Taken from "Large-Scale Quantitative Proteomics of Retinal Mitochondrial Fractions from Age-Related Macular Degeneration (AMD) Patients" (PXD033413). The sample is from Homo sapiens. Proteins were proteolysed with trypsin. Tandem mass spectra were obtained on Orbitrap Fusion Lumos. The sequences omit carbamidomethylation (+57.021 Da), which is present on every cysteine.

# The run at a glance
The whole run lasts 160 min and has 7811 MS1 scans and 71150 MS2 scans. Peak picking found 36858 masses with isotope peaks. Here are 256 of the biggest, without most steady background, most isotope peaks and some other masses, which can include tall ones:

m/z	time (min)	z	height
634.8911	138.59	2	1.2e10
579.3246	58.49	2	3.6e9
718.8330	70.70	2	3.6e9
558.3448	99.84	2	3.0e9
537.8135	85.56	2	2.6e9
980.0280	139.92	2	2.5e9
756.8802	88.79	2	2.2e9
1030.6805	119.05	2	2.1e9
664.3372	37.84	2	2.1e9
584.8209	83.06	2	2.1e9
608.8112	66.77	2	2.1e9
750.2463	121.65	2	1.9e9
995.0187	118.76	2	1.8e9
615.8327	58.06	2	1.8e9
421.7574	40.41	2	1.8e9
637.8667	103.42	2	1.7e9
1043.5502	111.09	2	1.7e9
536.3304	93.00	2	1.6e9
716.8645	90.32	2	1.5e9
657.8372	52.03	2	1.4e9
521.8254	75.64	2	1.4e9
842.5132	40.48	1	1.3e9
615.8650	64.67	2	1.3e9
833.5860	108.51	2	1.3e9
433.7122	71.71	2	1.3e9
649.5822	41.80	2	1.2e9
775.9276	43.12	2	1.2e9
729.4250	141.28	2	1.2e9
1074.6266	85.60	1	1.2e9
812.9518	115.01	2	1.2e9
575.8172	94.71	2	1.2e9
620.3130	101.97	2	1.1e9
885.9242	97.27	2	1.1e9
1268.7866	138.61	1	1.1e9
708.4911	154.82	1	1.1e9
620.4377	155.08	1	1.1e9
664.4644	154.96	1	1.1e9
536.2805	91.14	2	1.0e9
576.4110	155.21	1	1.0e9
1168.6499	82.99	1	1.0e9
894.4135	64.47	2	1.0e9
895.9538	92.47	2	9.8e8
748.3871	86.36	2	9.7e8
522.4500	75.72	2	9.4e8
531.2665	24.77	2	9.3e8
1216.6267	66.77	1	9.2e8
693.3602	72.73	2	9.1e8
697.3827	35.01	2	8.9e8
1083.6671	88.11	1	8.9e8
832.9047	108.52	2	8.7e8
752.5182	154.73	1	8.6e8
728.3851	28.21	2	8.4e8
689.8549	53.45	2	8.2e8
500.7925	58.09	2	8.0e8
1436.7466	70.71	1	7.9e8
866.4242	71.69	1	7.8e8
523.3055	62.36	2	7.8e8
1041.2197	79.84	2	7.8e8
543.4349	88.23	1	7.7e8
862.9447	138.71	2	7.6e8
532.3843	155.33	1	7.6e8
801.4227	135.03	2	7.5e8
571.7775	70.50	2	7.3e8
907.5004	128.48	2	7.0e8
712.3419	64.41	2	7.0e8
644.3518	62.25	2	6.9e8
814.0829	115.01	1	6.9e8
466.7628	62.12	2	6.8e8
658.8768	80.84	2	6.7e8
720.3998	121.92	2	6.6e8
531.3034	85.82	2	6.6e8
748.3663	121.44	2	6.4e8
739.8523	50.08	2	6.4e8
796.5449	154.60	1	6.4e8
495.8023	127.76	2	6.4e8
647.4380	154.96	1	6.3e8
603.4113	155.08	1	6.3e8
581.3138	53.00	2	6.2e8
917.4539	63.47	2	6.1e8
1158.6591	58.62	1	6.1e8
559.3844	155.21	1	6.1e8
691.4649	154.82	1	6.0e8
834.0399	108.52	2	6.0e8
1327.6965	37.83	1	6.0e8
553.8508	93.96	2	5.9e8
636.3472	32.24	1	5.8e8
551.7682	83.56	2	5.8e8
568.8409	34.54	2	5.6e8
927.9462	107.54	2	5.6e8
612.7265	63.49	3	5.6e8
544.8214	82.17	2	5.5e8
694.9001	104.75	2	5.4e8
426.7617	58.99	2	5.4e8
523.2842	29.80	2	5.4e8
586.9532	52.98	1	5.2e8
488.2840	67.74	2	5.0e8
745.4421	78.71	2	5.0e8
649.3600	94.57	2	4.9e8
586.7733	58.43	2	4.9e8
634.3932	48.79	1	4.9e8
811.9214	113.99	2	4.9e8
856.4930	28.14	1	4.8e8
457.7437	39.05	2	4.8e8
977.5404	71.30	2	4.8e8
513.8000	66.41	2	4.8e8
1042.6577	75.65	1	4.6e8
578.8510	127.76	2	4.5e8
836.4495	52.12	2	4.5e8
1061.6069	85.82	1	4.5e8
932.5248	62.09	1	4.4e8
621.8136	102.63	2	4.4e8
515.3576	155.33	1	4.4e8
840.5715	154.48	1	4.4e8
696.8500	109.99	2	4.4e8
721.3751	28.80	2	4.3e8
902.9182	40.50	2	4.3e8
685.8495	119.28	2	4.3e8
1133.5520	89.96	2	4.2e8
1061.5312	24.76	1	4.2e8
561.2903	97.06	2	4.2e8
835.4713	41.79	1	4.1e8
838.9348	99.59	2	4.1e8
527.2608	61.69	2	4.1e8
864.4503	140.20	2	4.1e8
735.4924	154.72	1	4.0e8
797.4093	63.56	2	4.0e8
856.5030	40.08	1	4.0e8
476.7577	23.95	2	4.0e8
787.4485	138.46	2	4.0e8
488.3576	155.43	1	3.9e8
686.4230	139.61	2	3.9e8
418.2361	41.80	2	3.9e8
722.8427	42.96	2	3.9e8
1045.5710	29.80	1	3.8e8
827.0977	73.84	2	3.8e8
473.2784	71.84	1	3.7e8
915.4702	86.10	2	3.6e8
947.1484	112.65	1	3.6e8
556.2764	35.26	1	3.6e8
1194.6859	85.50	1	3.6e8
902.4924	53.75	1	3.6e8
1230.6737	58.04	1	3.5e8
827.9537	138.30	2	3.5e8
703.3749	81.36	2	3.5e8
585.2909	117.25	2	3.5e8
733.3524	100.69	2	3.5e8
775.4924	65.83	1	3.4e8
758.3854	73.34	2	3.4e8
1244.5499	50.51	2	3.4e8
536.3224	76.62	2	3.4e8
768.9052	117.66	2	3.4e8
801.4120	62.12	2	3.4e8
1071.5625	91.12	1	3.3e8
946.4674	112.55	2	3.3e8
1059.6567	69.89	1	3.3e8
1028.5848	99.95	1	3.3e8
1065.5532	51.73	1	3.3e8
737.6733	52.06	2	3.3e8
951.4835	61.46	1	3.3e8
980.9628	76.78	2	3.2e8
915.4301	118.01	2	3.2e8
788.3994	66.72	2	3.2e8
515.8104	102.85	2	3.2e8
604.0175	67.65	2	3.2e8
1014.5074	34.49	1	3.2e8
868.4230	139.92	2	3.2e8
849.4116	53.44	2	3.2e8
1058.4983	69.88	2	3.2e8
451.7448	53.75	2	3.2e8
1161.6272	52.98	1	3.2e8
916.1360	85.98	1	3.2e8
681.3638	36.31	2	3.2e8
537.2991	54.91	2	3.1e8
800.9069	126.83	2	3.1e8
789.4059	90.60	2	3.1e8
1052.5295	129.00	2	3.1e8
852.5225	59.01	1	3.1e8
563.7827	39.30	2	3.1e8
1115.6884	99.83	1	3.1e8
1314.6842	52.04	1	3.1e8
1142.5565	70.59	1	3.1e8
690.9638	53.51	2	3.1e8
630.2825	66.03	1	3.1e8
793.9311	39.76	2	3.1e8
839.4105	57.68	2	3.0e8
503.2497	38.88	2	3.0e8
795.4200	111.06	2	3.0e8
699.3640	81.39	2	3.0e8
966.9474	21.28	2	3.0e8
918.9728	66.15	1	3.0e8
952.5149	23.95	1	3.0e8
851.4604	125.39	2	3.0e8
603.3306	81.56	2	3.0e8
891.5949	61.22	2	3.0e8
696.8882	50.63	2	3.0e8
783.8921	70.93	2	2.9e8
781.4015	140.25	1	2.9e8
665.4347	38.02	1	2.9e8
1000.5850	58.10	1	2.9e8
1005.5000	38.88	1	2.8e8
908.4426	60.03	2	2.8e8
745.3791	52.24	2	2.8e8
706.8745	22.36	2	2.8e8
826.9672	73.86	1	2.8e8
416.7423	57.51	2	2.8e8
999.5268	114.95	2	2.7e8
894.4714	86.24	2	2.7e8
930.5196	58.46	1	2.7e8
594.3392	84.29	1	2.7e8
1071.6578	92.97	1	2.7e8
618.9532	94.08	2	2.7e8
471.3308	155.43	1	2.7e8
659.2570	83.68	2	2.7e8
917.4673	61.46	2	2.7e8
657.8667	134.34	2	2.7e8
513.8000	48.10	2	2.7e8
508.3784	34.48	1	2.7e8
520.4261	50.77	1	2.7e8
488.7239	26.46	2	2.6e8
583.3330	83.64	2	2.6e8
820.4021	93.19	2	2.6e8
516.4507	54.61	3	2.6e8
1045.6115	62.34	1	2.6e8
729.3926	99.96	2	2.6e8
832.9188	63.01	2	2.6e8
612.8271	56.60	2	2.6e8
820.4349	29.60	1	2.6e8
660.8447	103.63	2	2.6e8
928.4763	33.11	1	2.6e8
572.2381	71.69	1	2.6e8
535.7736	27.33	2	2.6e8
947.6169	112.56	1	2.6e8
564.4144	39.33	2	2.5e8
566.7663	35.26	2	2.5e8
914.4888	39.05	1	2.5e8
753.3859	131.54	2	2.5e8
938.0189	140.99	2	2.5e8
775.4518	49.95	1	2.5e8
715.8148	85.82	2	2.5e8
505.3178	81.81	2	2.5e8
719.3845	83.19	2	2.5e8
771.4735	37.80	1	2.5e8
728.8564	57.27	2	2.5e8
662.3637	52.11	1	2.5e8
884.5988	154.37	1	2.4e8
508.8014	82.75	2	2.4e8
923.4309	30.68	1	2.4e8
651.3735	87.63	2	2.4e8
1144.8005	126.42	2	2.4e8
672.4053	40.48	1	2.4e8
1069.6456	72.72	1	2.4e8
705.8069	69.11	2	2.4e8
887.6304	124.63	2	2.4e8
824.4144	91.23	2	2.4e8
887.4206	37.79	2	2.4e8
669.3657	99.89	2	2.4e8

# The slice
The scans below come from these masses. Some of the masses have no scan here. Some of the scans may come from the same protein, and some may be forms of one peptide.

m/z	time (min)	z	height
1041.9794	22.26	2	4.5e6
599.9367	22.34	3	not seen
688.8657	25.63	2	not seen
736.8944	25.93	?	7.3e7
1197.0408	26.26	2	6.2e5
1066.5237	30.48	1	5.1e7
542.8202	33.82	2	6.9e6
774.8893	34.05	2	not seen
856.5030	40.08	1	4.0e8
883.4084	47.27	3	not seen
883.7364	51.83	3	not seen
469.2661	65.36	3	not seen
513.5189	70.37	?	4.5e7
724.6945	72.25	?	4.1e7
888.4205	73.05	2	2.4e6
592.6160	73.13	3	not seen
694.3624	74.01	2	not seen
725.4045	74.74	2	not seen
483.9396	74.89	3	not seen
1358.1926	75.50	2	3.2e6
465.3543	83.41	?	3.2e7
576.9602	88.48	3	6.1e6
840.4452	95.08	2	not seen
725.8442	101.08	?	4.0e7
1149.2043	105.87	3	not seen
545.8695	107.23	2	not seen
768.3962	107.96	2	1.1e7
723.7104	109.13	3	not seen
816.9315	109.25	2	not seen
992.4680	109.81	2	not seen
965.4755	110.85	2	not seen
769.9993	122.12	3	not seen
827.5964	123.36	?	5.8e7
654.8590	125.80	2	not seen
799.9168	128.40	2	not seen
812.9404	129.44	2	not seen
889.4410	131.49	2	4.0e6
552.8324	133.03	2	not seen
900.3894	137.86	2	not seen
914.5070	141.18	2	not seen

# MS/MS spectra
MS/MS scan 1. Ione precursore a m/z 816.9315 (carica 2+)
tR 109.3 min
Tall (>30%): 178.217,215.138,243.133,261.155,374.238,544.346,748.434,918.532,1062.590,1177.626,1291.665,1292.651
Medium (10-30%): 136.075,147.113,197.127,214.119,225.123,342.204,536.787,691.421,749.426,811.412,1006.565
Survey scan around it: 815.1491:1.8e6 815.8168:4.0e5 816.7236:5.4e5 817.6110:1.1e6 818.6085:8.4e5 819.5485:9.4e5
Matches:
1. ELVNDGSGLGFGIIGGK, 99%
Protein: Multiple PDZ domain protein (MPDZ, O75970)
Matched peaks:
147.113 y1
214.119 int VN
215.138 a2
225.123 b2-H2O
243.133 b2
261.155 y3
342.204 b3
374.238 y4
544.346 y6
691.421 y7
748.434 y8
918.532 y10
1062.590 y12
1177.626 y13
1291.665 y14

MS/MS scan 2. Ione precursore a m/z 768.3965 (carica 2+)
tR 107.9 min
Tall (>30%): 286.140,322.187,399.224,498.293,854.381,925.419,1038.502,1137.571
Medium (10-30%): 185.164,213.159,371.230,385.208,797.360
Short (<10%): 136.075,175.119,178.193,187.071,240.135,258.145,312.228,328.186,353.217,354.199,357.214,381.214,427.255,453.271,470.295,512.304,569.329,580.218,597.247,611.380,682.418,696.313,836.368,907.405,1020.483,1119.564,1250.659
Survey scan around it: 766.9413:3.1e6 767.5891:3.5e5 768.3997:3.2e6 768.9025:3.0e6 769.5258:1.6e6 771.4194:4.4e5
Matches:
1. ADVIVLAGTVCDFR, 99%
Protein: 2-hydroxyacyl-CoA lyase 2 (ILVBL, A1L0T0)
Matched peaks:
175.119 y1
185.164 int VI-CO
187.071 b2
213.159 int VI
258.145 a3
286.140 b3
312.228 int VIV
322.187 y2
328.186 int DVI
371.230 a4
381.214 b4-H2O
399.224 b4
427.255 int DVIV
470.295 a5
498.293 b5
580.218 y4-NH3
597.247 y4
611.380 b6
682.418 b7
696.313 y5
797.360 y6
836.368 y7-H2O
854.381 y7
907.405 y8-H2O
925.419 y8
1020.483 y9-H2O
1038.502 y9
1119.564 y10-H2O
1137.571 y10
1250.659 y11

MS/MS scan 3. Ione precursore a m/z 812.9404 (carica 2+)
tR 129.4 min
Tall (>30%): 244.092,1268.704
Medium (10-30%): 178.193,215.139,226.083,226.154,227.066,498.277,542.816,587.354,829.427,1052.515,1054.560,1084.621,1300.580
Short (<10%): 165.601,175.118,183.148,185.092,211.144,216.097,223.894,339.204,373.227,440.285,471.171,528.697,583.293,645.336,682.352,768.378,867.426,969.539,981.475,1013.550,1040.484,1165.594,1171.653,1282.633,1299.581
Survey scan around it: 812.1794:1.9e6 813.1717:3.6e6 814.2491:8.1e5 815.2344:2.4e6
Matches:
1. DQIPSPGLMVFPKPV, 99%
Protein: Sodium/potassium-transporting ATPase subunit beta-3 (ATP1B3, P54709)
Matched peaks:
183.148 int IP-CO
185.092 int PS
211.144 int IP
215.139 y2
216.097 a2
226.083 b2-H2O
226.154 int PK
227.066 b2-NH3
244.092 b2
339.204 int QIP
440.285 y4
498.277 int PGLMV
542.816 y10^2
583.293 int PSPGLM
587.354 y5
1084.621 y10
1171.653 y11
1268.704 y12

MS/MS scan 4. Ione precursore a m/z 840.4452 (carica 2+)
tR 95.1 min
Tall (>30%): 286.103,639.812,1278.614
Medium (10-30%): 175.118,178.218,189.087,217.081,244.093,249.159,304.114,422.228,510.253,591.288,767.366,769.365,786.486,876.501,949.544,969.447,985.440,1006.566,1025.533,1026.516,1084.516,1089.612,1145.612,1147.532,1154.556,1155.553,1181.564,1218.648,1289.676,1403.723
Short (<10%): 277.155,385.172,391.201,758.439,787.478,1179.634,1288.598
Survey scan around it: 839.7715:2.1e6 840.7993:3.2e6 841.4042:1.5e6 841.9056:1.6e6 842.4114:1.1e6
Matches:
1. LYNAENVEVILTSSK, 85%
2. other, 15%
Protein: Cytochrome P450 4V2 (CYP4V2, Q6ZWL3)
Matched peaks:
249.159 a2
277.155 b2
391.201 b3
422.228 y4
591.288 b5
876.501 y8
1089.612 y10
1218.648 y11
1289.676 y12
1403.723 y13

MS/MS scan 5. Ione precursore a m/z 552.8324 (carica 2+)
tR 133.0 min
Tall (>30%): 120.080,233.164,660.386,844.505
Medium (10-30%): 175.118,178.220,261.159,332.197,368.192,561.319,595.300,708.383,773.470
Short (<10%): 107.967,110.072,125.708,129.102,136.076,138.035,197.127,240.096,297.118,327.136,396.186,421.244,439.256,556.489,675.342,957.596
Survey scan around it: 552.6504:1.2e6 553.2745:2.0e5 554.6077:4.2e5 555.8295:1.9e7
Matches:
1. FLALVCILR, 99%
Protein: Ras-related GTP-binding protein C (RRAGC, Q9HB90)
Matched peaks:
120.080 imm. F
175.118 y1
233.164 a2
261.159 b2
332.197 b3
561.319 y4
660.386 y5
773.470 y6
844.505 y7
957.596 y8

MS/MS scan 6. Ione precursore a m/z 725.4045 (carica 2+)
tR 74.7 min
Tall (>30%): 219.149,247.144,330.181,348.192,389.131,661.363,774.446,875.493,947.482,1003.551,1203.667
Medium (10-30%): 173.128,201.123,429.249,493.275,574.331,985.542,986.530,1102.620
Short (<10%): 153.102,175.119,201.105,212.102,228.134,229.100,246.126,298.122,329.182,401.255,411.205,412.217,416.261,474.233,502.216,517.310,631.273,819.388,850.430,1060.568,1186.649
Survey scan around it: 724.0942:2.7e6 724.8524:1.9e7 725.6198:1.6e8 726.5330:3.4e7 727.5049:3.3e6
Matches:
1. FVTVQTISGTGALR, 99%
Protein: Aspartate aminotransferase, mitochondrial (GOT2, P00505)
Matched peaks:
173.128 int VT-CO
175.119 y1
201.123 int VT
219.149 a2
228.134 int VQ
247.144 b2
329.182 int TVQ
330.181 b3-H2O
348.192 b3
416.261 y4
429.249 b4-H2O
493.275 y10-H2O^2
517.310 y5
574.331 y6
661.363 y7
774.446 y8
875.493 y9
985.542 y10-H2O
986.530 y10-NH3
1003.551 y10
1102.620 y11
1186.649 y12-NH3
1203.667 y12

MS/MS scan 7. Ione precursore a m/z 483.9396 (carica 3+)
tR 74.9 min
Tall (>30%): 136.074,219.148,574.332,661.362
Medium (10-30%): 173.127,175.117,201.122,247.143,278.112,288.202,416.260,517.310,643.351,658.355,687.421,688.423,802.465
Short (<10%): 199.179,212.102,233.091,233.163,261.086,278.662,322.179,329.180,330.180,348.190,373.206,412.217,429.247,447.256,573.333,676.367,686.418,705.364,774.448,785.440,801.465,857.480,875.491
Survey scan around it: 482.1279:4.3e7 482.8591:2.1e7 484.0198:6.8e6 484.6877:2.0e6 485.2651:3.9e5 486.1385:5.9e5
Same neutral mass as scan 6, in a different charge state and at about the same time. The peaks in common include scan 6's b3, y1, y4, y5, y6, y7, y8 and y9.
Matches:
1. FVTVQTISGTGALR, 99%
Protein: Aspartate aminotransferase, mitochondrial (GOT2, P00505)
Matched peaks:
173.127 int VT-CO
175.117 y1
201.122 int VT
219.148 a2
247.143 b2
278.662 y6-H2O^2
288.202 y2
322.179 y7-H2O^2
329.180 int TVQ
330.180 b3-H2O
348.190 b3
416.260 y4
429.247 b4-H2O
447.256 b4
517.310 y5
574.332 y6
643.351 y7-H2O
658.355 b6-H2O
661.362 y7
676.367 b6
774.448 y8
857.480 y9-H2O
875.491 y9

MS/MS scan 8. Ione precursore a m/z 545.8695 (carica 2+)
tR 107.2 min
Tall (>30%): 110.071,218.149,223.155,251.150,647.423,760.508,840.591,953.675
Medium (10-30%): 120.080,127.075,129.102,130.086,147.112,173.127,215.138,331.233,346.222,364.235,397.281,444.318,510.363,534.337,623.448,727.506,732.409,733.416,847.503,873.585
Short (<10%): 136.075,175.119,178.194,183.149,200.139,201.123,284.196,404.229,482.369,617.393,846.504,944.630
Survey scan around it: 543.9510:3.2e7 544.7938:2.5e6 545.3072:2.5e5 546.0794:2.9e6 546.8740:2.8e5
Matches:
1. HLLGLLLIAK, 99%
Protein: Peroxisomal carnitine O-octanoyltransferase (CROT, Q9UKG9)
Matched peaks:
110.071 imm. H
129.102 y1-H2O
130.086 y1-NH3
147.112 y1
200.139 y2-H2O
201.123 y2-NH3
218.149 y2
223.155 a2
251.150 b2
284.196 int LLG
331.233 y3
346.222 b3-H2O
364.235 b3
397.281 int LLGL
444.318 y4
534.337 b5
647.423 b6
727.506 y7
760.508 b7
840.591 y8
873.585 b8
944.630 b9
953.675 y9

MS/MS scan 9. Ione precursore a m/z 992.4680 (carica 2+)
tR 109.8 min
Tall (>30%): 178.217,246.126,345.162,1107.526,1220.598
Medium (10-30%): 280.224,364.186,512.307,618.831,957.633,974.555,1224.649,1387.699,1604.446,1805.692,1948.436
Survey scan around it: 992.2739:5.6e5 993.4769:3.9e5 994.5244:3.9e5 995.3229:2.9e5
Matches:
1. CLANAAYLGGQEMMEVVK, 60%
2. other, 40%
Protein: Lipid droplet-associated hydrolase (LDAH, Q9H6V9), if the peptide is right
Matched peaks:
246.126 a2
345.162 b3
1107.526 y10
1220.598 y11

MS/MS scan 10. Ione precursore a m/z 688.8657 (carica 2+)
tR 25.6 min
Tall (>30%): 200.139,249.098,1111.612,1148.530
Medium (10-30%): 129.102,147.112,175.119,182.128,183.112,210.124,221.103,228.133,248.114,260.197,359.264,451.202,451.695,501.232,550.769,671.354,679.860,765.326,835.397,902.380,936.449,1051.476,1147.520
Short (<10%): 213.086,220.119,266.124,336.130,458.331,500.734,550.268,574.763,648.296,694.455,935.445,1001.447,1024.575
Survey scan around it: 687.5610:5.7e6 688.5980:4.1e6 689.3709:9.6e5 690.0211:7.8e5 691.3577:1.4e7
Matches:
1. QHSSQDVHVVLK, 99%
Protein: NSFL1 cofactor p47 (NSFL1C, Q9UNZ2)
Matched peaks:
129.102 y1-H2O
147.112 y1
248.114 b2-H2O
249.098 b2-NH3
260.197 y2
266.124 b2
336.130 b3-NH3
359.264 y3
451.202 b8-H2O^2
451.695 b8-NH3^2
458.331 y4
500.734 b9-H2O^2
550.268 b10-H2O^2
679.860 precursor-H2O^2
694.455 y6
902.380 b8-NH3
1001.447 b9-NH3
1024.575 y9
1111.612 y10

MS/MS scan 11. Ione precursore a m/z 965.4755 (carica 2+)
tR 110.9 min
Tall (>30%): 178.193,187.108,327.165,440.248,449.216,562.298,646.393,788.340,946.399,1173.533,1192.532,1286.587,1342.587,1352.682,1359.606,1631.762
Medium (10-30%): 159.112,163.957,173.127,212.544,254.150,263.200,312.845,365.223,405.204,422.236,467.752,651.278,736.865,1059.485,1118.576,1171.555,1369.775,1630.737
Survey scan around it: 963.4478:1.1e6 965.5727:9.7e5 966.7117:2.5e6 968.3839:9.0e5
Matches:
1. SVLSALWNLSAHCTENK, 99%
Protein: Adenomatous polyposis coli protein (APC, P25054)
Matched peaks:
159.112 a2
187.108 b2
440.248 b5-H2O
651.278 y5
736.865 y12^2
788.340 y6
946.399 y8
1059.485 y9
1173.533 y10
1342.587 y11-NH3
1359.606 y11
1630.737 y14

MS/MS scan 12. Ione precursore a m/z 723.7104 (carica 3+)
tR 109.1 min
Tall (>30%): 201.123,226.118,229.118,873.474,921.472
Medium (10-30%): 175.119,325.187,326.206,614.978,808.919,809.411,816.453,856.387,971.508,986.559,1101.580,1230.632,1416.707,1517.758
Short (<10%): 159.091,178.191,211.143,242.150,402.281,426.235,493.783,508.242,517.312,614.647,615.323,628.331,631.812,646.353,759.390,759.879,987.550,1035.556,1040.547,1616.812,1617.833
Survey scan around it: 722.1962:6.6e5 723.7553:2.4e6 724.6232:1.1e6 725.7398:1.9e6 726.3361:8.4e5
Matches:
1. VEVPQVTWEDIGGLEDVKR, 99%
Protein: Transitional endoplasmic reticulum ATPase (VCP, P55072)
Matched peaks:
159.091 imm. W
175.119 y1
201.123 a2
226.118 int PQ
229.118 b2
325.187 int VPQ
402.281 y3
426.235 int PQVT
493.783 y9^2
517.312 y4
614.647 y16^3
614.978 y16^3+i
628.331 y5-H2O
646.353 y5
759.390 y13^2
808.919 y14^2
816.453 y7
873.474 y8
921.472 y16^2
986.559 y9
1101.580 y10
1230.632 y11
1416.707 y12
1517.758 y13
1616.812 y14

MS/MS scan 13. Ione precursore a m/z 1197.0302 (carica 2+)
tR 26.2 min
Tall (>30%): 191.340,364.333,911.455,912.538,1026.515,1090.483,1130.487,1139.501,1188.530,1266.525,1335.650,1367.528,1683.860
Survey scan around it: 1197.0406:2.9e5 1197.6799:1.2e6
Matches:
1. VPEGEEACGEAHTPPAVHSNHAP, 60%
2. other, 40%
Protein: Vasorin (VASN, Q6EMK4), if the peptide is right
Matched peaks:
911.455 y9-H2O
1026.515 y10
1130.487 b22-H2O^2
1139.501 b22^2
1188.530 precursor-NH3^2
1266.525 b12
1335.650 y13
1367.528 b13

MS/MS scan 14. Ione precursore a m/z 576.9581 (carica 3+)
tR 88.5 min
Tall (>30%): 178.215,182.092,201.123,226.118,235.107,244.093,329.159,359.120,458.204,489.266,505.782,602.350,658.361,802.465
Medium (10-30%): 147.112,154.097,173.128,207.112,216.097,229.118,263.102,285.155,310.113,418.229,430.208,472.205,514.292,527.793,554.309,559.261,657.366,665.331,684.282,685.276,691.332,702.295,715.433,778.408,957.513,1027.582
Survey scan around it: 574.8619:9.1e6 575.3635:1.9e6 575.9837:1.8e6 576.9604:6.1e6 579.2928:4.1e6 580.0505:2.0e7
Matches:
1. NEDITEPQSILAAAEK, 99%
Protein: Glutathione S-transferase kappa 1 (GSTK1, Q9Y2Q3)
Matched peaks:
147.112 y1
173.128 int SI-CO
201.123 int SI
216.097 a2
226.118 int PQ
229.118 int DI
244.093 b2
359.120 b3
418.229 y4
472.205 b4
489.266 y5
505.782 y10-NH3^2
514.292 y10^2
602.350 y6
684.282 b6-H2O
702.295 b6
715.433 y7
802.465 y8
1027.582 y10

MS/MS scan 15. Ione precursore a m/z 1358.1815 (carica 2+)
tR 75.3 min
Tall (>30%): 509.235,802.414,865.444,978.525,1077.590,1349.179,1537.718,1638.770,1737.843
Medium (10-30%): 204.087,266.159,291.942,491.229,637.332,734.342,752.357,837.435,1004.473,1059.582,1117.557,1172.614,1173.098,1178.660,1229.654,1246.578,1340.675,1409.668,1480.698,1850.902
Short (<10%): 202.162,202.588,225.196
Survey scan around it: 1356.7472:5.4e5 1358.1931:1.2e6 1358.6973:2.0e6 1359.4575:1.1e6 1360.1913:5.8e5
Matches:
1. EEIHKDLLVTGAYEISDQSGGAGGLR, 99%
Protein: Transmembrane emp24 domain-containing protein 10 (TMED10, P49755)
Matched peaks:
266.159 int HK
491.229 b4-H2O
509.235 b4
637.332 b5
734.342 b6-H2O
752.357 b6
802.414 y9
865.444 b7
978.525 b8
1004.473 y11
1059.582 b9-H2O
1077.590 b9
1117.557 y12
1172.614 y23^2
1178.660 b10
1349.179 precursor-H2O^2
1409.668 y14
1480.698 y15
1537.718 y16
1638.770 y17
1737.843 y18
1850.902 y19

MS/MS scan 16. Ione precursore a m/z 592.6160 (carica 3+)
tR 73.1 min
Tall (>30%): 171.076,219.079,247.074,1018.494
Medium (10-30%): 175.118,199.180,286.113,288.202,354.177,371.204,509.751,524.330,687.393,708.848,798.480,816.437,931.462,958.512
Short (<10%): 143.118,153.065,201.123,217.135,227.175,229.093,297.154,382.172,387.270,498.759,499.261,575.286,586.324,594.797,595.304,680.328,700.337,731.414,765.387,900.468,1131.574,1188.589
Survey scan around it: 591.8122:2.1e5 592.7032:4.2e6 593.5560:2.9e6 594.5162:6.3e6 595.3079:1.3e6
Matches:
1. DMLGGNGISDEYHVIR, 99%
Protein: Glutaryl-CoA dehydrogenase, mitochondrial (GCDH, Q92947)
Matched peaks:
175.118 y1
201.123 int IS
219.079 a2
229.093 int GGN
247.074 b2
286.113 int GGNG
288.202 y2
387.270 y3
509.751 y8^2
524.330 y4
594.797 y10^2
595.304 y10^2+i
680.328 y12^2
687.393 y5
700.337 y13-NH3^2
708.848 y13^2
765.387 y14^2
816.437 y6
931.462 y7
1018.494 y8
1131.574 y9
1188.589 y10

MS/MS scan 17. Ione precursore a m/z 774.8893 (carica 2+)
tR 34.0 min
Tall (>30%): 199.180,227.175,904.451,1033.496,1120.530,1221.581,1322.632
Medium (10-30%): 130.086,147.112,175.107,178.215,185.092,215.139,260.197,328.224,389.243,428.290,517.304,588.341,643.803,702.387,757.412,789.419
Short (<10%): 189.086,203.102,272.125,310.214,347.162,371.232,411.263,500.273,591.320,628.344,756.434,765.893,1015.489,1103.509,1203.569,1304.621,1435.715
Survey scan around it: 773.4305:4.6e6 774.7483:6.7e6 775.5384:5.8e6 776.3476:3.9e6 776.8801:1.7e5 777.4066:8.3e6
Matches:
1. ILTTSEDSNAQEIK, 99%
Protein: Lipid droplet-associated hydrolase (LDAH, Q9H6V9)
Matched peaks:
130.086 y1-NH3
147.112 y1
199.180 a2
227.175 b2
260.197 y2
310.214 b3-H2O
328.224 b3
371.232 y3-H2O
389.243 y3
411.263 b4-H2O
500.273 y4-NH3
517.304 y4
588.341 y5
702.387 y6
765.893 precursor-H2O^2
789.419 y7
904.451 y8
1015.489 y9-H2O
1033.496 y9
1103.509 y10-NH3
1120.530 y10
1203.569 y11-H2O
1221.581 y11
1304.621 y12-H2O
1322.632 y12
1435.715 y13

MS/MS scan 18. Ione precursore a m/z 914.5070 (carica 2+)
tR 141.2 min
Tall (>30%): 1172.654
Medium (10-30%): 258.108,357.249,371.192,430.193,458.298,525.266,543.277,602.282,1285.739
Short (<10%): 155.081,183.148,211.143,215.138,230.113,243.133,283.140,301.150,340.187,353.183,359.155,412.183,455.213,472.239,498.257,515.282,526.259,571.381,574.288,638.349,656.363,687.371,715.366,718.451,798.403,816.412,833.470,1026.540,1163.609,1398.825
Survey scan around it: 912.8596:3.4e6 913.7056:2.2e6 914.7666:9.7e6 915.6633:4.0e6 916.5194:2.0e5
Matches:
1. ATQELIPIEDFITPLK, 99%
Protein: Large ribosomal subunit protein mL40 (MRPL40, Q9NQ50)
Matched peaks:
155.081 b2-H2O
183.148 int IP-CO
211.143 int IP
215.138 int IT
230.113 int TQ
243.133 int EL
258.108 int QE
283.140 b3-H2O
301.150 b3
340.187 int PIE
353.183 int QEL-H2O
357.249 y3
359.155 int TQE
371.192 int QEL
412.183 b4-H2O
430.193 b4
455.213 int PIED
458.298 y4
472.239 int TQEL
515.282 a5
525.266 b5-H2O
543.277 b5
571.381 y5
602.282 int PIEDF
638.349 b6-H2O
656.363 b6
715.366 int PIEDFI
718.451 y6
833.470 y7
1172.654 y10
1285.739 y11
1398.825 y12

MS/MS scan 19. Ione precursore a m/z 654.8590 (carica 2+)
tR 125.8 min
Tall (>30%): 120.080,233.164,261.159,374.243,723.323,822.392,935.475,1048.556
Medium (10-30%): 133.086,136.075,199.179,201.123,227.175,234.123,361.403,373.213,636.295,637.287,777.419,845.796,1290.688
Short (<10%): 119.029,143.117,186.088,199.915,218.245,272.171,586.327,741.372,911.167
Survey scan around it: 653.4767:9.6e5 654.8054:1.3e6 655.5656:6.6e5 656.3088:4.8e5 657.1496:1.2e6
Matches:
1. FILLVSGFCPR, 99%
Protein: Esterase OVCA2 (OVCA2, Q8WZ82)
Matched peaks:
120.080 imm. F
199.179 int IL-CO
227.175 int IL
233.164 a2
261.159 b2
272.171 y2
374.243 b3
636.295 y5
723.323 y6
822.392 y7
935.475 y8
1048.556 y9

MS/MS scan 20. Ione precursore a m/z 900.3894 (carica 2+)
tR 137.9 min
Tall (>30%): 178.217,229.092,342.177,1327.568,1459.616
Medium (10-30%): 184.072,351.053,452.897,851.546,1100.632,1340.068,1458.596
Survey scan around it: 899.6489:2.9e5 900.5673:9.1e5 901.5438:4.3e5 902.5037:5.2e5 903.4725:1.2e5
Matches:
1. NNLMGDDIFCYYFK, 60%
2. other, 40%
Protein: Protein O-glucosyltransferase 2 (POGLUT2, Q6UW63), if the peptide is right
Matched peaks:
229.092 b2
342.177 b3
1327.568 y10
1458.596 y11

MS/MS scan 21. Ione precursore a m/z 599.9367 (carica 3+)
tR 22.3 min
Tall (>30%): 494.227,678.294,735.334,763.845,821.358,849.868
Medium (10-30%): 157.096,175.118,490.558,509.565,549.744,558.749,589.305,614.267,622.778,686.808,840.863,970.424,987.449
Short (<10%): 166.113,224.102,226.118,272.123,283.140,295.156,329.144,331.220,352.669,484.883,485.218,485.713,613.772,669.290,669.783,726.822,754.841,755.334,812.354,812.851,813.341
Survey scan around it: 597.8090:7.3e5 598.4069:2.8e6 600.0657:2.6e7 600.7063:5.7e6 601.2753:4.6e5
Matches:
1. VGDGPQQEPGEDEERR, 99%
Protein: Chloride intracellular channel protein 6 (CLIC6, Q96NY7)
Matched peaks:
157.096 b2
166.113 y2^2
175.118 y1
226.118 int PQ
272.123 b3
283.140 int GPQ
295.156 y4^2
329.144 b4
331.220 y2
352.669 y5^2
485.218 y8-H2O^2
485.713 y8-NH3^2
494.227 y8^2
509.565 y13^3
549.744 y9-H2O^2
558.749 y9^2
589.305 y4
613.772 y10-H2O^2
614.267 y10-NH3^2
622.778 y10^2
678.294 y11-NH3^2
686.808 y11^2
726.822 y12-NH3^2
735.334 y12^2
754.841 y13-H2O^2
755.334 y13-NH3^2
763.845 y13^2
812.354 b15^2
812.851 y14-NH3^2
821.358 y14^2
840.863 y15-H2O^2
849.868 y15^2
970.424 y8-NH3
987.449 y8

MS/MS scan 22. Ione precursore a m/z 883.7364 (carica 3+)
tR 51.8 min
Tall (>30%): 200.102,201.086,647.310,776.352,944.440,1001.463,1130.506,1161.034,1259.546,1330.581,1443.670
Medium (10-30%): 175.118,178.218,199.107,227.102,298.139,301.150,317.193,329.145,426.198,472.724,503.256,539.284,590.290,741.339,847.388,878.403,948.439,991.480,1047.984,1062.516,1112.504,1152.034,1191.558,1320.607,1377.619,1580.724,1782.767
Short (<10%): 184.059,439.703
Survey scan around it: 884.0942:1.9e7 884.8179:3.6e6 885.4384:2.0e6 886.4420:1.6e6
Matches:
1. GAAEPEAQLSN(deam)HLAEEGPAEGSGEAAR, 90%
Protein: Chloride intracellular channel protein 6 (CLIC6, Q96NY7)
Matched peaks:
175.118 y1
199.107 int EP-CO
200.102 b3
201.086 int AE
227.102 int EP
298.139 int AEP
301.150 a4
317.193 y3
329.145 b4
426.198 b5
472.724 y10^2
503.256 y5
539.284 int PEAQL
590.290 y6
647.310 y7
776.352 y8
847.388 y9
944.440 y10
948.439 y19^2
1001.463 y11
1047.984 y21^2
1112.504 y22^2
1130.506 y12
1152.034 y23-H2O^2
1161.034 y23^2
1259.546 y13
1330.581 y14
1443.670 y15
1580.724 y16

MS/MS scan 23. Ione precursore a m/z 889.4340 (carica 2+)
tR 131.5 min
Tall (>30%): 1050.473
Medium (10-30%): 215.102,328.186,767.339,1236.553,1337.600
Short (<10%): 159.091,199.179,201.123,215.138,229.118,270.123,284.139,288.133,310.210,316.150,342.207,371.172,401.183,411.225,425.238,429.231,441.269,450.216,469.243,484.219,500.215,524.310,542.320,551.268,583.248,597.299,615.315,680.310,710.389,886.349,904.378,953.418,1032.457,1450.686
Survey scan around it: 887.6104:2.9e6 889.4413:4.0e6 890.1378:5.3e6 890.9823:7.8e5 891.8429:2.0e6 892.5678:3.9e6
Matches:
1. VDLITWPWSETSSEK, 99%
Protein: Interphotoreceptor matrix proteoglycan 2 (IMPG2, Q9BZV3)
Matched peaks:
159.091 imm. W
201.123 int DL-CO
215.102 b2
215.138 int IT
229.118 int DL
270.123 int TW-H2O
284.139 int WP
288.133 int TW
328.186 b3
371.172 int PWS
441.269 b4
450.216 y4
500.215 int PWSE
524.310 b5-H2O
542.320 b5
551.268 y5
680.310 y6
710.389 b6-H2O
767.339 y7
953.418 y8
1032.457 y9-H2O
1050.473 y9
1236.553 y10
1337.600 y11
1450.686 y12

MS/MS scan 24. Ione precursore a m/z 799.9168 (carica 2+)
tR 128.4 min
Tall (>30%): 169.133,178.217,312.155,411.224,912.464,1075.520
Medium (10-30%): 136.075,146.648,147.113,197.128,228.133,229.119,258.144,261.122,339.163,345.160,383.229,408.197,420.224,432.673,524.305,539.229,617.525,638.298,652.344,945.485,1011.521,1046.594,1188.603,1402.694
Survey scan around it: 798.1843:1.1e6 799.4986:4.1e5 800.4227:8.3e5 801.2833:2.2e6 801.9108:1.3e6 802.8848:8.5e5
Matches:
1. PVDVLYPYFMVQK, 99%
Protein: 2-hydroxyacyl-CoA lyase 2 (ILVBL, A1L0T0)
Matched peaks:
136.075 imm. Y
147.113 y1
169.133 a2
197.128 b2
228.133 int VQ
258.144 y2-NH3
261.122 int YP
312.155 b3
383.229 a4
411.224 b4
524.305 b5
539.229 int PYFM
638.298 int PYFMV
652.344 y5
912.464 y7
1075.520 y8
1188.603 y9
1402.694 y11

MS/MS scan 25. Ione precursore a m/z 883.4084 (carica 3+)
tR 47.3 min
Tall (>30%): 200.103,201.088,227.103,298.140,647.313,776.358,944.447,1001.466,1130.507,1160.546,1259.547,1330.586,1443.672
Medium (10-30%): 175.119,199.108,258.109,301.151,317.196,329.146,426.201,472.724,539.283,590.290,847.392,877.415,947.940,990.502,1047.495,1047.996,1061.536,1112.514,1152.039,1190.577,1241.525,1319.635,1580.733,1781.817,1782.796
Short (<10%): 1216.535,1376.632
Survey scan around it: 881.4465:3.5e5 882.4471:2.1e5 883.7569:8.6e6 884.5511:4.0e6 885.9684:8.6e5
Relative to scan 22, this peptide measures about 0.98 Da lighter. Shared peaks include scan 22's y10, y10^2, y11, y12, y13, y14, y15 and y16. Shifted by that mass, divided by the ion's charge: that scan's y19^2 to 947.940, y21^2 to 1047.495, y23^2 to 1160.546.
Matches:
1. GAAEPEAQLSNHLAEEGPAEGSGEAAR, 99%
Protein: Chloride intracellular channel protein 6 (CLIC6, Q96NY7)
Matched peaks:
175.119 y1
199.108 int EP-CO
200.103 b3
201.088 int AE
227.103 int EP
258.109 int AEG
298.140 int AEP
301.151 a4
317.196 y3
329.146 b4
426.201 b5
472.724 y10^2
539.283 int PEAQL
590.290 y6
647.313 y7
776.358 y8
847.392 y9
877.415 precursor-H2O^3
944.447 y10
947.940 y19^2
1001.466 y11
1047.495 y21^2
1047.996 y21^2+i
1112.514 y12-H2O
1130.507 y12
1152.039 y23-NH3^2
1160.546 y23^2
1241.525 y13-H2O
1259.547 y13
1330.586 y14
1443.672 y15
1580.733 y16
1781.817 y18

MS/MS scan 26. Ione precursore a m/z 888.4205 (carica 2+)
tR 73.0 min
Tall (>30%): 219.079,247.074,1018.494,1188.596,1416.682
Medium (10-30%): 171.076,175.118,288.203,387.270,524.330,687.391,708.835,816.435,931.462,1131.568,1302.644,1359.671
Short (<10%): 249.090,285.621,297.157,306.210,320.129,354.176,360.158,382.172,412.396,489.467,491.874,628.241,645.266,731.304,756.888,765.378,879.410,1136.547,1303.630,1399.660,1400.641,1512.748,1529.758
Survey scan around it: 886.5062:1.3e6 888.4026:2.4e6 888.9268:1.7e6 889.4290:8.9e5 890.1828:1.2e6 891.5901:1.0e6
Same neutral mass as scan 16, in a different charge state and at about the same time. The peaks in common include scan 16's y5, y6, y7, y8, y9, y10, y13^2 and y14^2.
Matches:
1. DMLGGNGISDEYHVIR, 99%
Protein: Glutaryl-CoA dehydrogenase, mitochondrial (GCDH, Q92947)
Matched peaks:
175.118 y1
219.079 a2
247.074 b2
288.203 y2
360.158 b3
387.270 y3
524.330 y4
628.241 b7-NH3
645.266 b7
687.391 y5
708.835 y13^2
765.378 y14^2
816.435 y6
879.410 precursor-H2O^2
931.462 y7
1018.494 y8
1131.568 y9
1188.596 y10
1302.644 y11
1359.671 y12
1399.660 y13-NH3
1416.682 y13
1512.748 y14-NH3
1529.758 y14

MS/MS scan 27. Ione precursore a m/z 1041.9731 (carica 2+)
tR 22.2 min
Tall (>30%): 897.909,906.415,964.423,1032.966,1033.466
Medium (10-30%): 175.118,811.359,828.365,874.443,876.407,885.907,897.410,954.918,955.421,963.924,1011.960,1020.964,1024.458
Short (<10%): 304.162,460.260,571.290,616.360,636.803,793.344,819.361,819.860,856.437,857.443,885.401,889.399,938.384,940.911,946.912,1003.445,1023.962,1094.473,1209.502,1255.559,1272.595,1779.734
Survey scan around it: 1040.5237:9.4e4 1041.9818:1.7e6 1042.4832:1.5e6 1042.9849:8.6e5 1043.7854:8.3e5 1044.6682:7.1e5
Compared with scan 21, the neutral mass is about 285.14 Da heavier. The peaks in common include that scan's y1. Moved by the same mass, divided by the ion's charge: scan 21's b15^2 to 954.918 (b17^2 here), y2 to 616.360 (y4 here), y4 to 874.443 (y6 here), y8 to 1272.595 (y10 here), y8^2 to 636.803 (y10^2 here).
Matches:
1. VGDGPQQEPGEDEERRER, 99%
Protein: Chloride intracellular channel protein 6 (CLIC6, Q96NY7)
Matched peaks:
175.118 y1
304.162 y2
460.260 y3
571.290 int EERR
616.360 y4
636.803 y10^2
793.344 b8-H2O
811.359 b8
856.437 y6-H2O
857.443 y6-H2O+i
874.443 y6
897.410 y15-H2O^2
897.909 y15-NH3^2
906.415 y15^2
954.918 b17^2
955.421 y16-NH3^2
963.924 y16^2
964.423 y16^2+i
1032.966 precursor-H2O^2
1033.466 precursor-NH3^2
1094.473 b11
1209.502 b12
1255.559 y10-NH3
1272.595 y10

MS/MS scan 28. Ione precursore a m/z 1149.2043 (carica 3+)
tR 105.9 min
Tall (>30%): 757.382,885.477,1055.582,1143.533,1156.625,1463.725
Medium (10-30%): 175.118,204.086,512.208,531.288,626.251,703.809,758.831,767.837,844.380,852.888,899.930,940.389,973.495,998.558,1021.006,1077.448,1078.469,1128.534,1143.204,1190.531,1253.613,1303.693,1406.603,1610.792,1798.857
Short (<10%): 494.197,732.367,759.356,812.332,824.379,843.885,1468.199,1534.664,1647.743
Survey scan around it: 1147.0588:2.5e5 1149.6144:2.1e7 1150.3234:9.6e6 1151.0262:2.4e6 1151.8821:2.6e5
Matches:
1. EGSTHNWQHITDQIGMFCFTGLKPEQVER, 99%
Protein: Aspartate aminotransferase, mitochondrial (GOT2, P00505)
Matched peaks:
175.118 y1
494.197 b5-H2O
512.208 b5
531.288 y4
626.251 b6
703.809 b12^2
732.367 y12^2
757.382 y6
758.831 b13-H2O^2
767.837 b13^2
812.332 b7
824.379 b14^2
843.885 b15-H2O^2
844.380 b15-NH3^2
852.888 b15^2
885.477 y7
899.930 y15^2
940.389 b8
998.558 y8
1055.582 y9
1077.448 b9
1128.534 y19^2
1143.204 precursor-H2O^3
1143.533 precursor-NH3^3
1156.625 y10
1190.531 b10
1253.613 y21^2
1303.693 y11
1406.603 b12
1463.725 y12
1534.664 b13
1610.792 y13
1647.743 b14
1798.857 y15

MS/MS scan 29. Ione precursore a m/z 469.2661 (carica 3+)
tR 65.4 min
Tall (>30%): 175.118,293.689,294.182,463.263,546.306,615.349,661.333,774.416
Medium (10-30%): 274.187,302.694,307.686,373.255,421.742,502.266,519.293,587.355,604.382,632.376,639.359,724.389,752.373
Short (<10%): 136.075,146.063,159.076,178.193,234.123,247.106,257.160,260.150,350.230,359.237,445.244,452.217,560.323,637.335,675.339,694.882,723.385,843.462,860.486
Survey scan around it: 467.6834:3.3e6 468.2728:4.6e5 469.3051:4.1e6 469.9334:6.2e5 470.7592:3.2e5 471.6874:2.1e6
Matches: not identified

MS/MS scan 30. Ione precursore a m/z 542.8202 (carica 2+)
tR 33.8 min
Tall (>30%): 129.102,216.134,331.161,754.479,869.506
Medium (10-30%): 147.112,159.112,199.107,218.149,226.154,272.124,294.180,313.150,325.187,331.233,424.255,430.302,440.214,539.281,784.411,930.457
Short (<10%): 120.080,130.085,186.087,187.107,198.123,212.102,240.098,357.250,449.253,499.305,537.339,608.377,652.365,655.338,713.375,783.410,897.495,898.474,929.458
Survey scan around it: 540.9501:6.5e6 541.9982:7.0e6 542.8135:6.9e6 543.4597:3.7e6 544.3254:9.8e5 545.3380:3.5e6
Matches:
1. KSSNLTLPPK, 50%
2. SKSNLTLPPK, 5%
3. other, 45%
The order of two neighbouring residues is in doubt.
Protein: Tripeptidyl-peptidase 2 (TPP2, P29144), if the peptide is right
Matched peaks, assuming the first:
129.102 y1-H2O
130.085 y1-NH3
147.112 y1
198.123 b2-H2O
199.107 b2-NH3
216.134 b2
226.154 y2-H2O
537.339 y5-H2O
869.506 y8

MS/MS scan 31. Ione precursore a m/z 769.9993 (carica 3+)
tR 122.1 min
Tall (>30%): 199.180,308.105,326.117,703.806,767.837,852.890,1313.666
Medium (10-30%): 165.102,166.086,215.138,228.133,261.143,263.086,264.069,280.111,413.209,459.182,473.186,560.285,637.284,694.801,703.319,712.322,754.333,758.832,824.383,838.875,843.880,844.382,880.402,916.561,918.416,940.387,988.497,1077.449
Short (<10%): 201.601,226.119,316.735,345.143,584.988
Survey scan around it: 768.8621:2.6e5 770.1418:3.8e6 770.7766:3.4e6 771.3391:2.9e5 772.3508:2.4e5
Compared with scan 28, the neutral mass is about 1137.62 Da lighter. Recurring here: scan 28's b8, b9, b12^2, b13^2, b14^2 and b15^2. Shifted by that mass: that scan's y12 to 326.117 (y2 here), y13 to 473.186 (y3 here).
Matches:
1. EGSTHNWQHITDQIGMFCF, 99%
Protein: Aspartate aminotransferase, mitochondrial (GOT2, P00505)
Matched peaks:
166.086 y1
215.138 int IT
308.105 y2-H2O
326.117 y2
345.143 int TDQ
473.186 y3
637.284 b11-H2O^2
694.801 b12-H2O^2
703.806 b12^2
758.832 b13-H2O^2
767.837 b13^2
824.383 b14^2
843.880 b15-H2O^2
844.382 b15-NH3^2
852.890 b15^2
918.416 b16^2
940.387 b8
1077.449 b9

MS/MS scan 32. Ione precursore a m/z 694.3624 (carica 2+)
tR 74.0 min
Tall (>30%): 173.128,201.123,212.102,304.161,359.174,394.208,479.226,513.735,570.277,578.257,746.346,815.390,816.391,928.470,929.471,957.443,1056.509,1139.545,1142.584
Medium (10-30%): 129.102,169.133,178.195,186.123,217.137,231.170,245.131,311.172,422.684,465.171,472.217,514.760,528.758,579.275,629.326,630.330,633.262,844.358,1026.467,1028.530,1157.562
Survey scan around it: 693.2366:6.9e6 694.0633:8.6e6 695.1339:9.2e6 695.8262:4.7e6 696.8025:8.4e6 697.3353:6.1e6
Matches:
1. IPDHDPAPNVTVL, 85%
2. other, 15%
Protein: Ribosome-binding protein 1 (RRBP1, Q9P2E9)
Matched peaks:
231.170 y2
311.172 int PNV
465.171 int PDHD
479.226 b9^2
528.758 b10^2
570.277 b11-H2O^2
578.257 b5
633.262 int PDHDPA
746.346 b7
957.443 b9
1056.509 b10
1139.545 b11-H2O
1157.562 b11

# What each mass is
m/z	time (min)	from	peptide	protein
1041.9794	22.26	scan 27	VGDGPQQEPGEDEERRER	CLIC6
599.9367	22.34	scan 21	VGDGPQQEPGEDEERR	CLIC6
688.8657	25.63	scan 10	QHSSQDVHVVLK	NSFL1C
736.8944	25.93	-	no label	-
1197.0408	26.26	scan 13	VPEGEEACGEAHTPPAVHSNHAP (uncertain)	VASN, if the peptide is right
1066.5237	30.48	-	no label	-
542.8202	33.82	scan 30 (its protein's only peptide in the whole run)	KSSNLTLPPK (uncertain)	TPP2, if the peptide is right (rests on one peptide)
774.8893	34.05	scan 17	ILTTSEDSNAQEIK	LDAH
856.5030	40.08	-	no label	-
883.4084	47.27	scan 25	GAAEPEAQLSNHLAEEGPAEGSGEAAR	CLIC6
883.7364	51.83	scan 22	GAAEPEAQLSN(deam)HLAEEGPAEGSGEAAR	CLIC6
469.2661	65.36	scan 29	no label	-
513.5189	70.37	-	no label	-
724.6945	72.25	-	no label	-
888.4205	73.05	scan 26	DMLGGNGISDEYHVIR	GCDH
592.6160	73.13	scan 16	DMLGGNGISDEYHVIR	GCDH
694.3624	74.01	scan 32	IPDHDPAPNVTVL	RRBP1
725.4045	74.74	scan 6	FVTVQTISGTGALR	GOT2
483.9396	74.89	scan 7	FVTVQTISGTGALR	GOT2
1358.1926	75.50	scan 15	EEIHKDLLVTGAYEISDQSGGAGGLR	TMED10
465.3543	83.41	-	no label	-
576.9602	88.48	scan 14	NEDITEPQSILAAAEK	GSTK1
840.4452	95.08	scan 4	LYNAENVEVILTSSK	CYP4V2
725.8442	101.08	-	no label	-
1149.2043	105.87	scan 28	EGSTHNWQHITDQIGMFCFTGLKPEQVER	GOT2
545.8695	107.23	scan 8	HLLGLLLIAK	CROT
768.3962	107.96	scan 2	ADVIVLAGTVCDFR	ILVBL
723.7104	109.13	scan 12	VEVPQVTWEDIGGLEDVKR	VCP
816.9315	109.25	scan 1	ELVNDGSGLGFGIIGGK	MPDZ
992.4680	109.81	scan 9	CLANAAYLGGQEMMEVVK (uncertain)	LDAH, if the peptide is right
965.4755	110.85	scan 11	SVLSALWNLSAHCTENK	APC
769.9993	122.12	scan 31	EGSTHNWQHITDQIGMFCF	GOT2
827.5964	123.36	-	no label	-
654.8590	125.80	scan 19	FILLVSGFCPR	OVCA2
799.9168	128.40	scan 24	PVDVLYPYFMVQK	ILVBL
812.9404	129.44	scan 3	DQIPSPGLMVFPKPV	ATP1B3
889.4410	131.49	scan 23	VDLITWPWSETSSEK	IMPG2
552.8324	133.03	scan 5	FLALVCILR	RRAGC
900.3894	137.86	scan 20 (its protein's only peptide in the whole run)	NNLMGDDIFCYYFK (uncertain)	POGLUT2, if the peptide is right (rests on one peptide)
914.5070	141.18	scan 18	ATQELIPIEDFITPLK	MRPL40

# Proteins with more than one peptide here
- Scans 2 and 24: 2 peptides of 2-hydroxyacyl-CoA lyase 2 (ILVBL, A1L0T0). These scans cover residues 209-221 and 344-357 of its 632 residues.
- Scans 6, 7, 28 and 31: 3 peptides of Aspartate aminotransferase, mitochondrial (GOT2, P00505). These scans cover residues 126-139 and 365-393 of its 430 residues.
- Scans 21, 22, 25 and 27: 3 peptides of Chloride intracellular channel protein 6 (CLIC6, Q96NY7). These scans cover residues 359-376 and 405-431 of its 704 residues.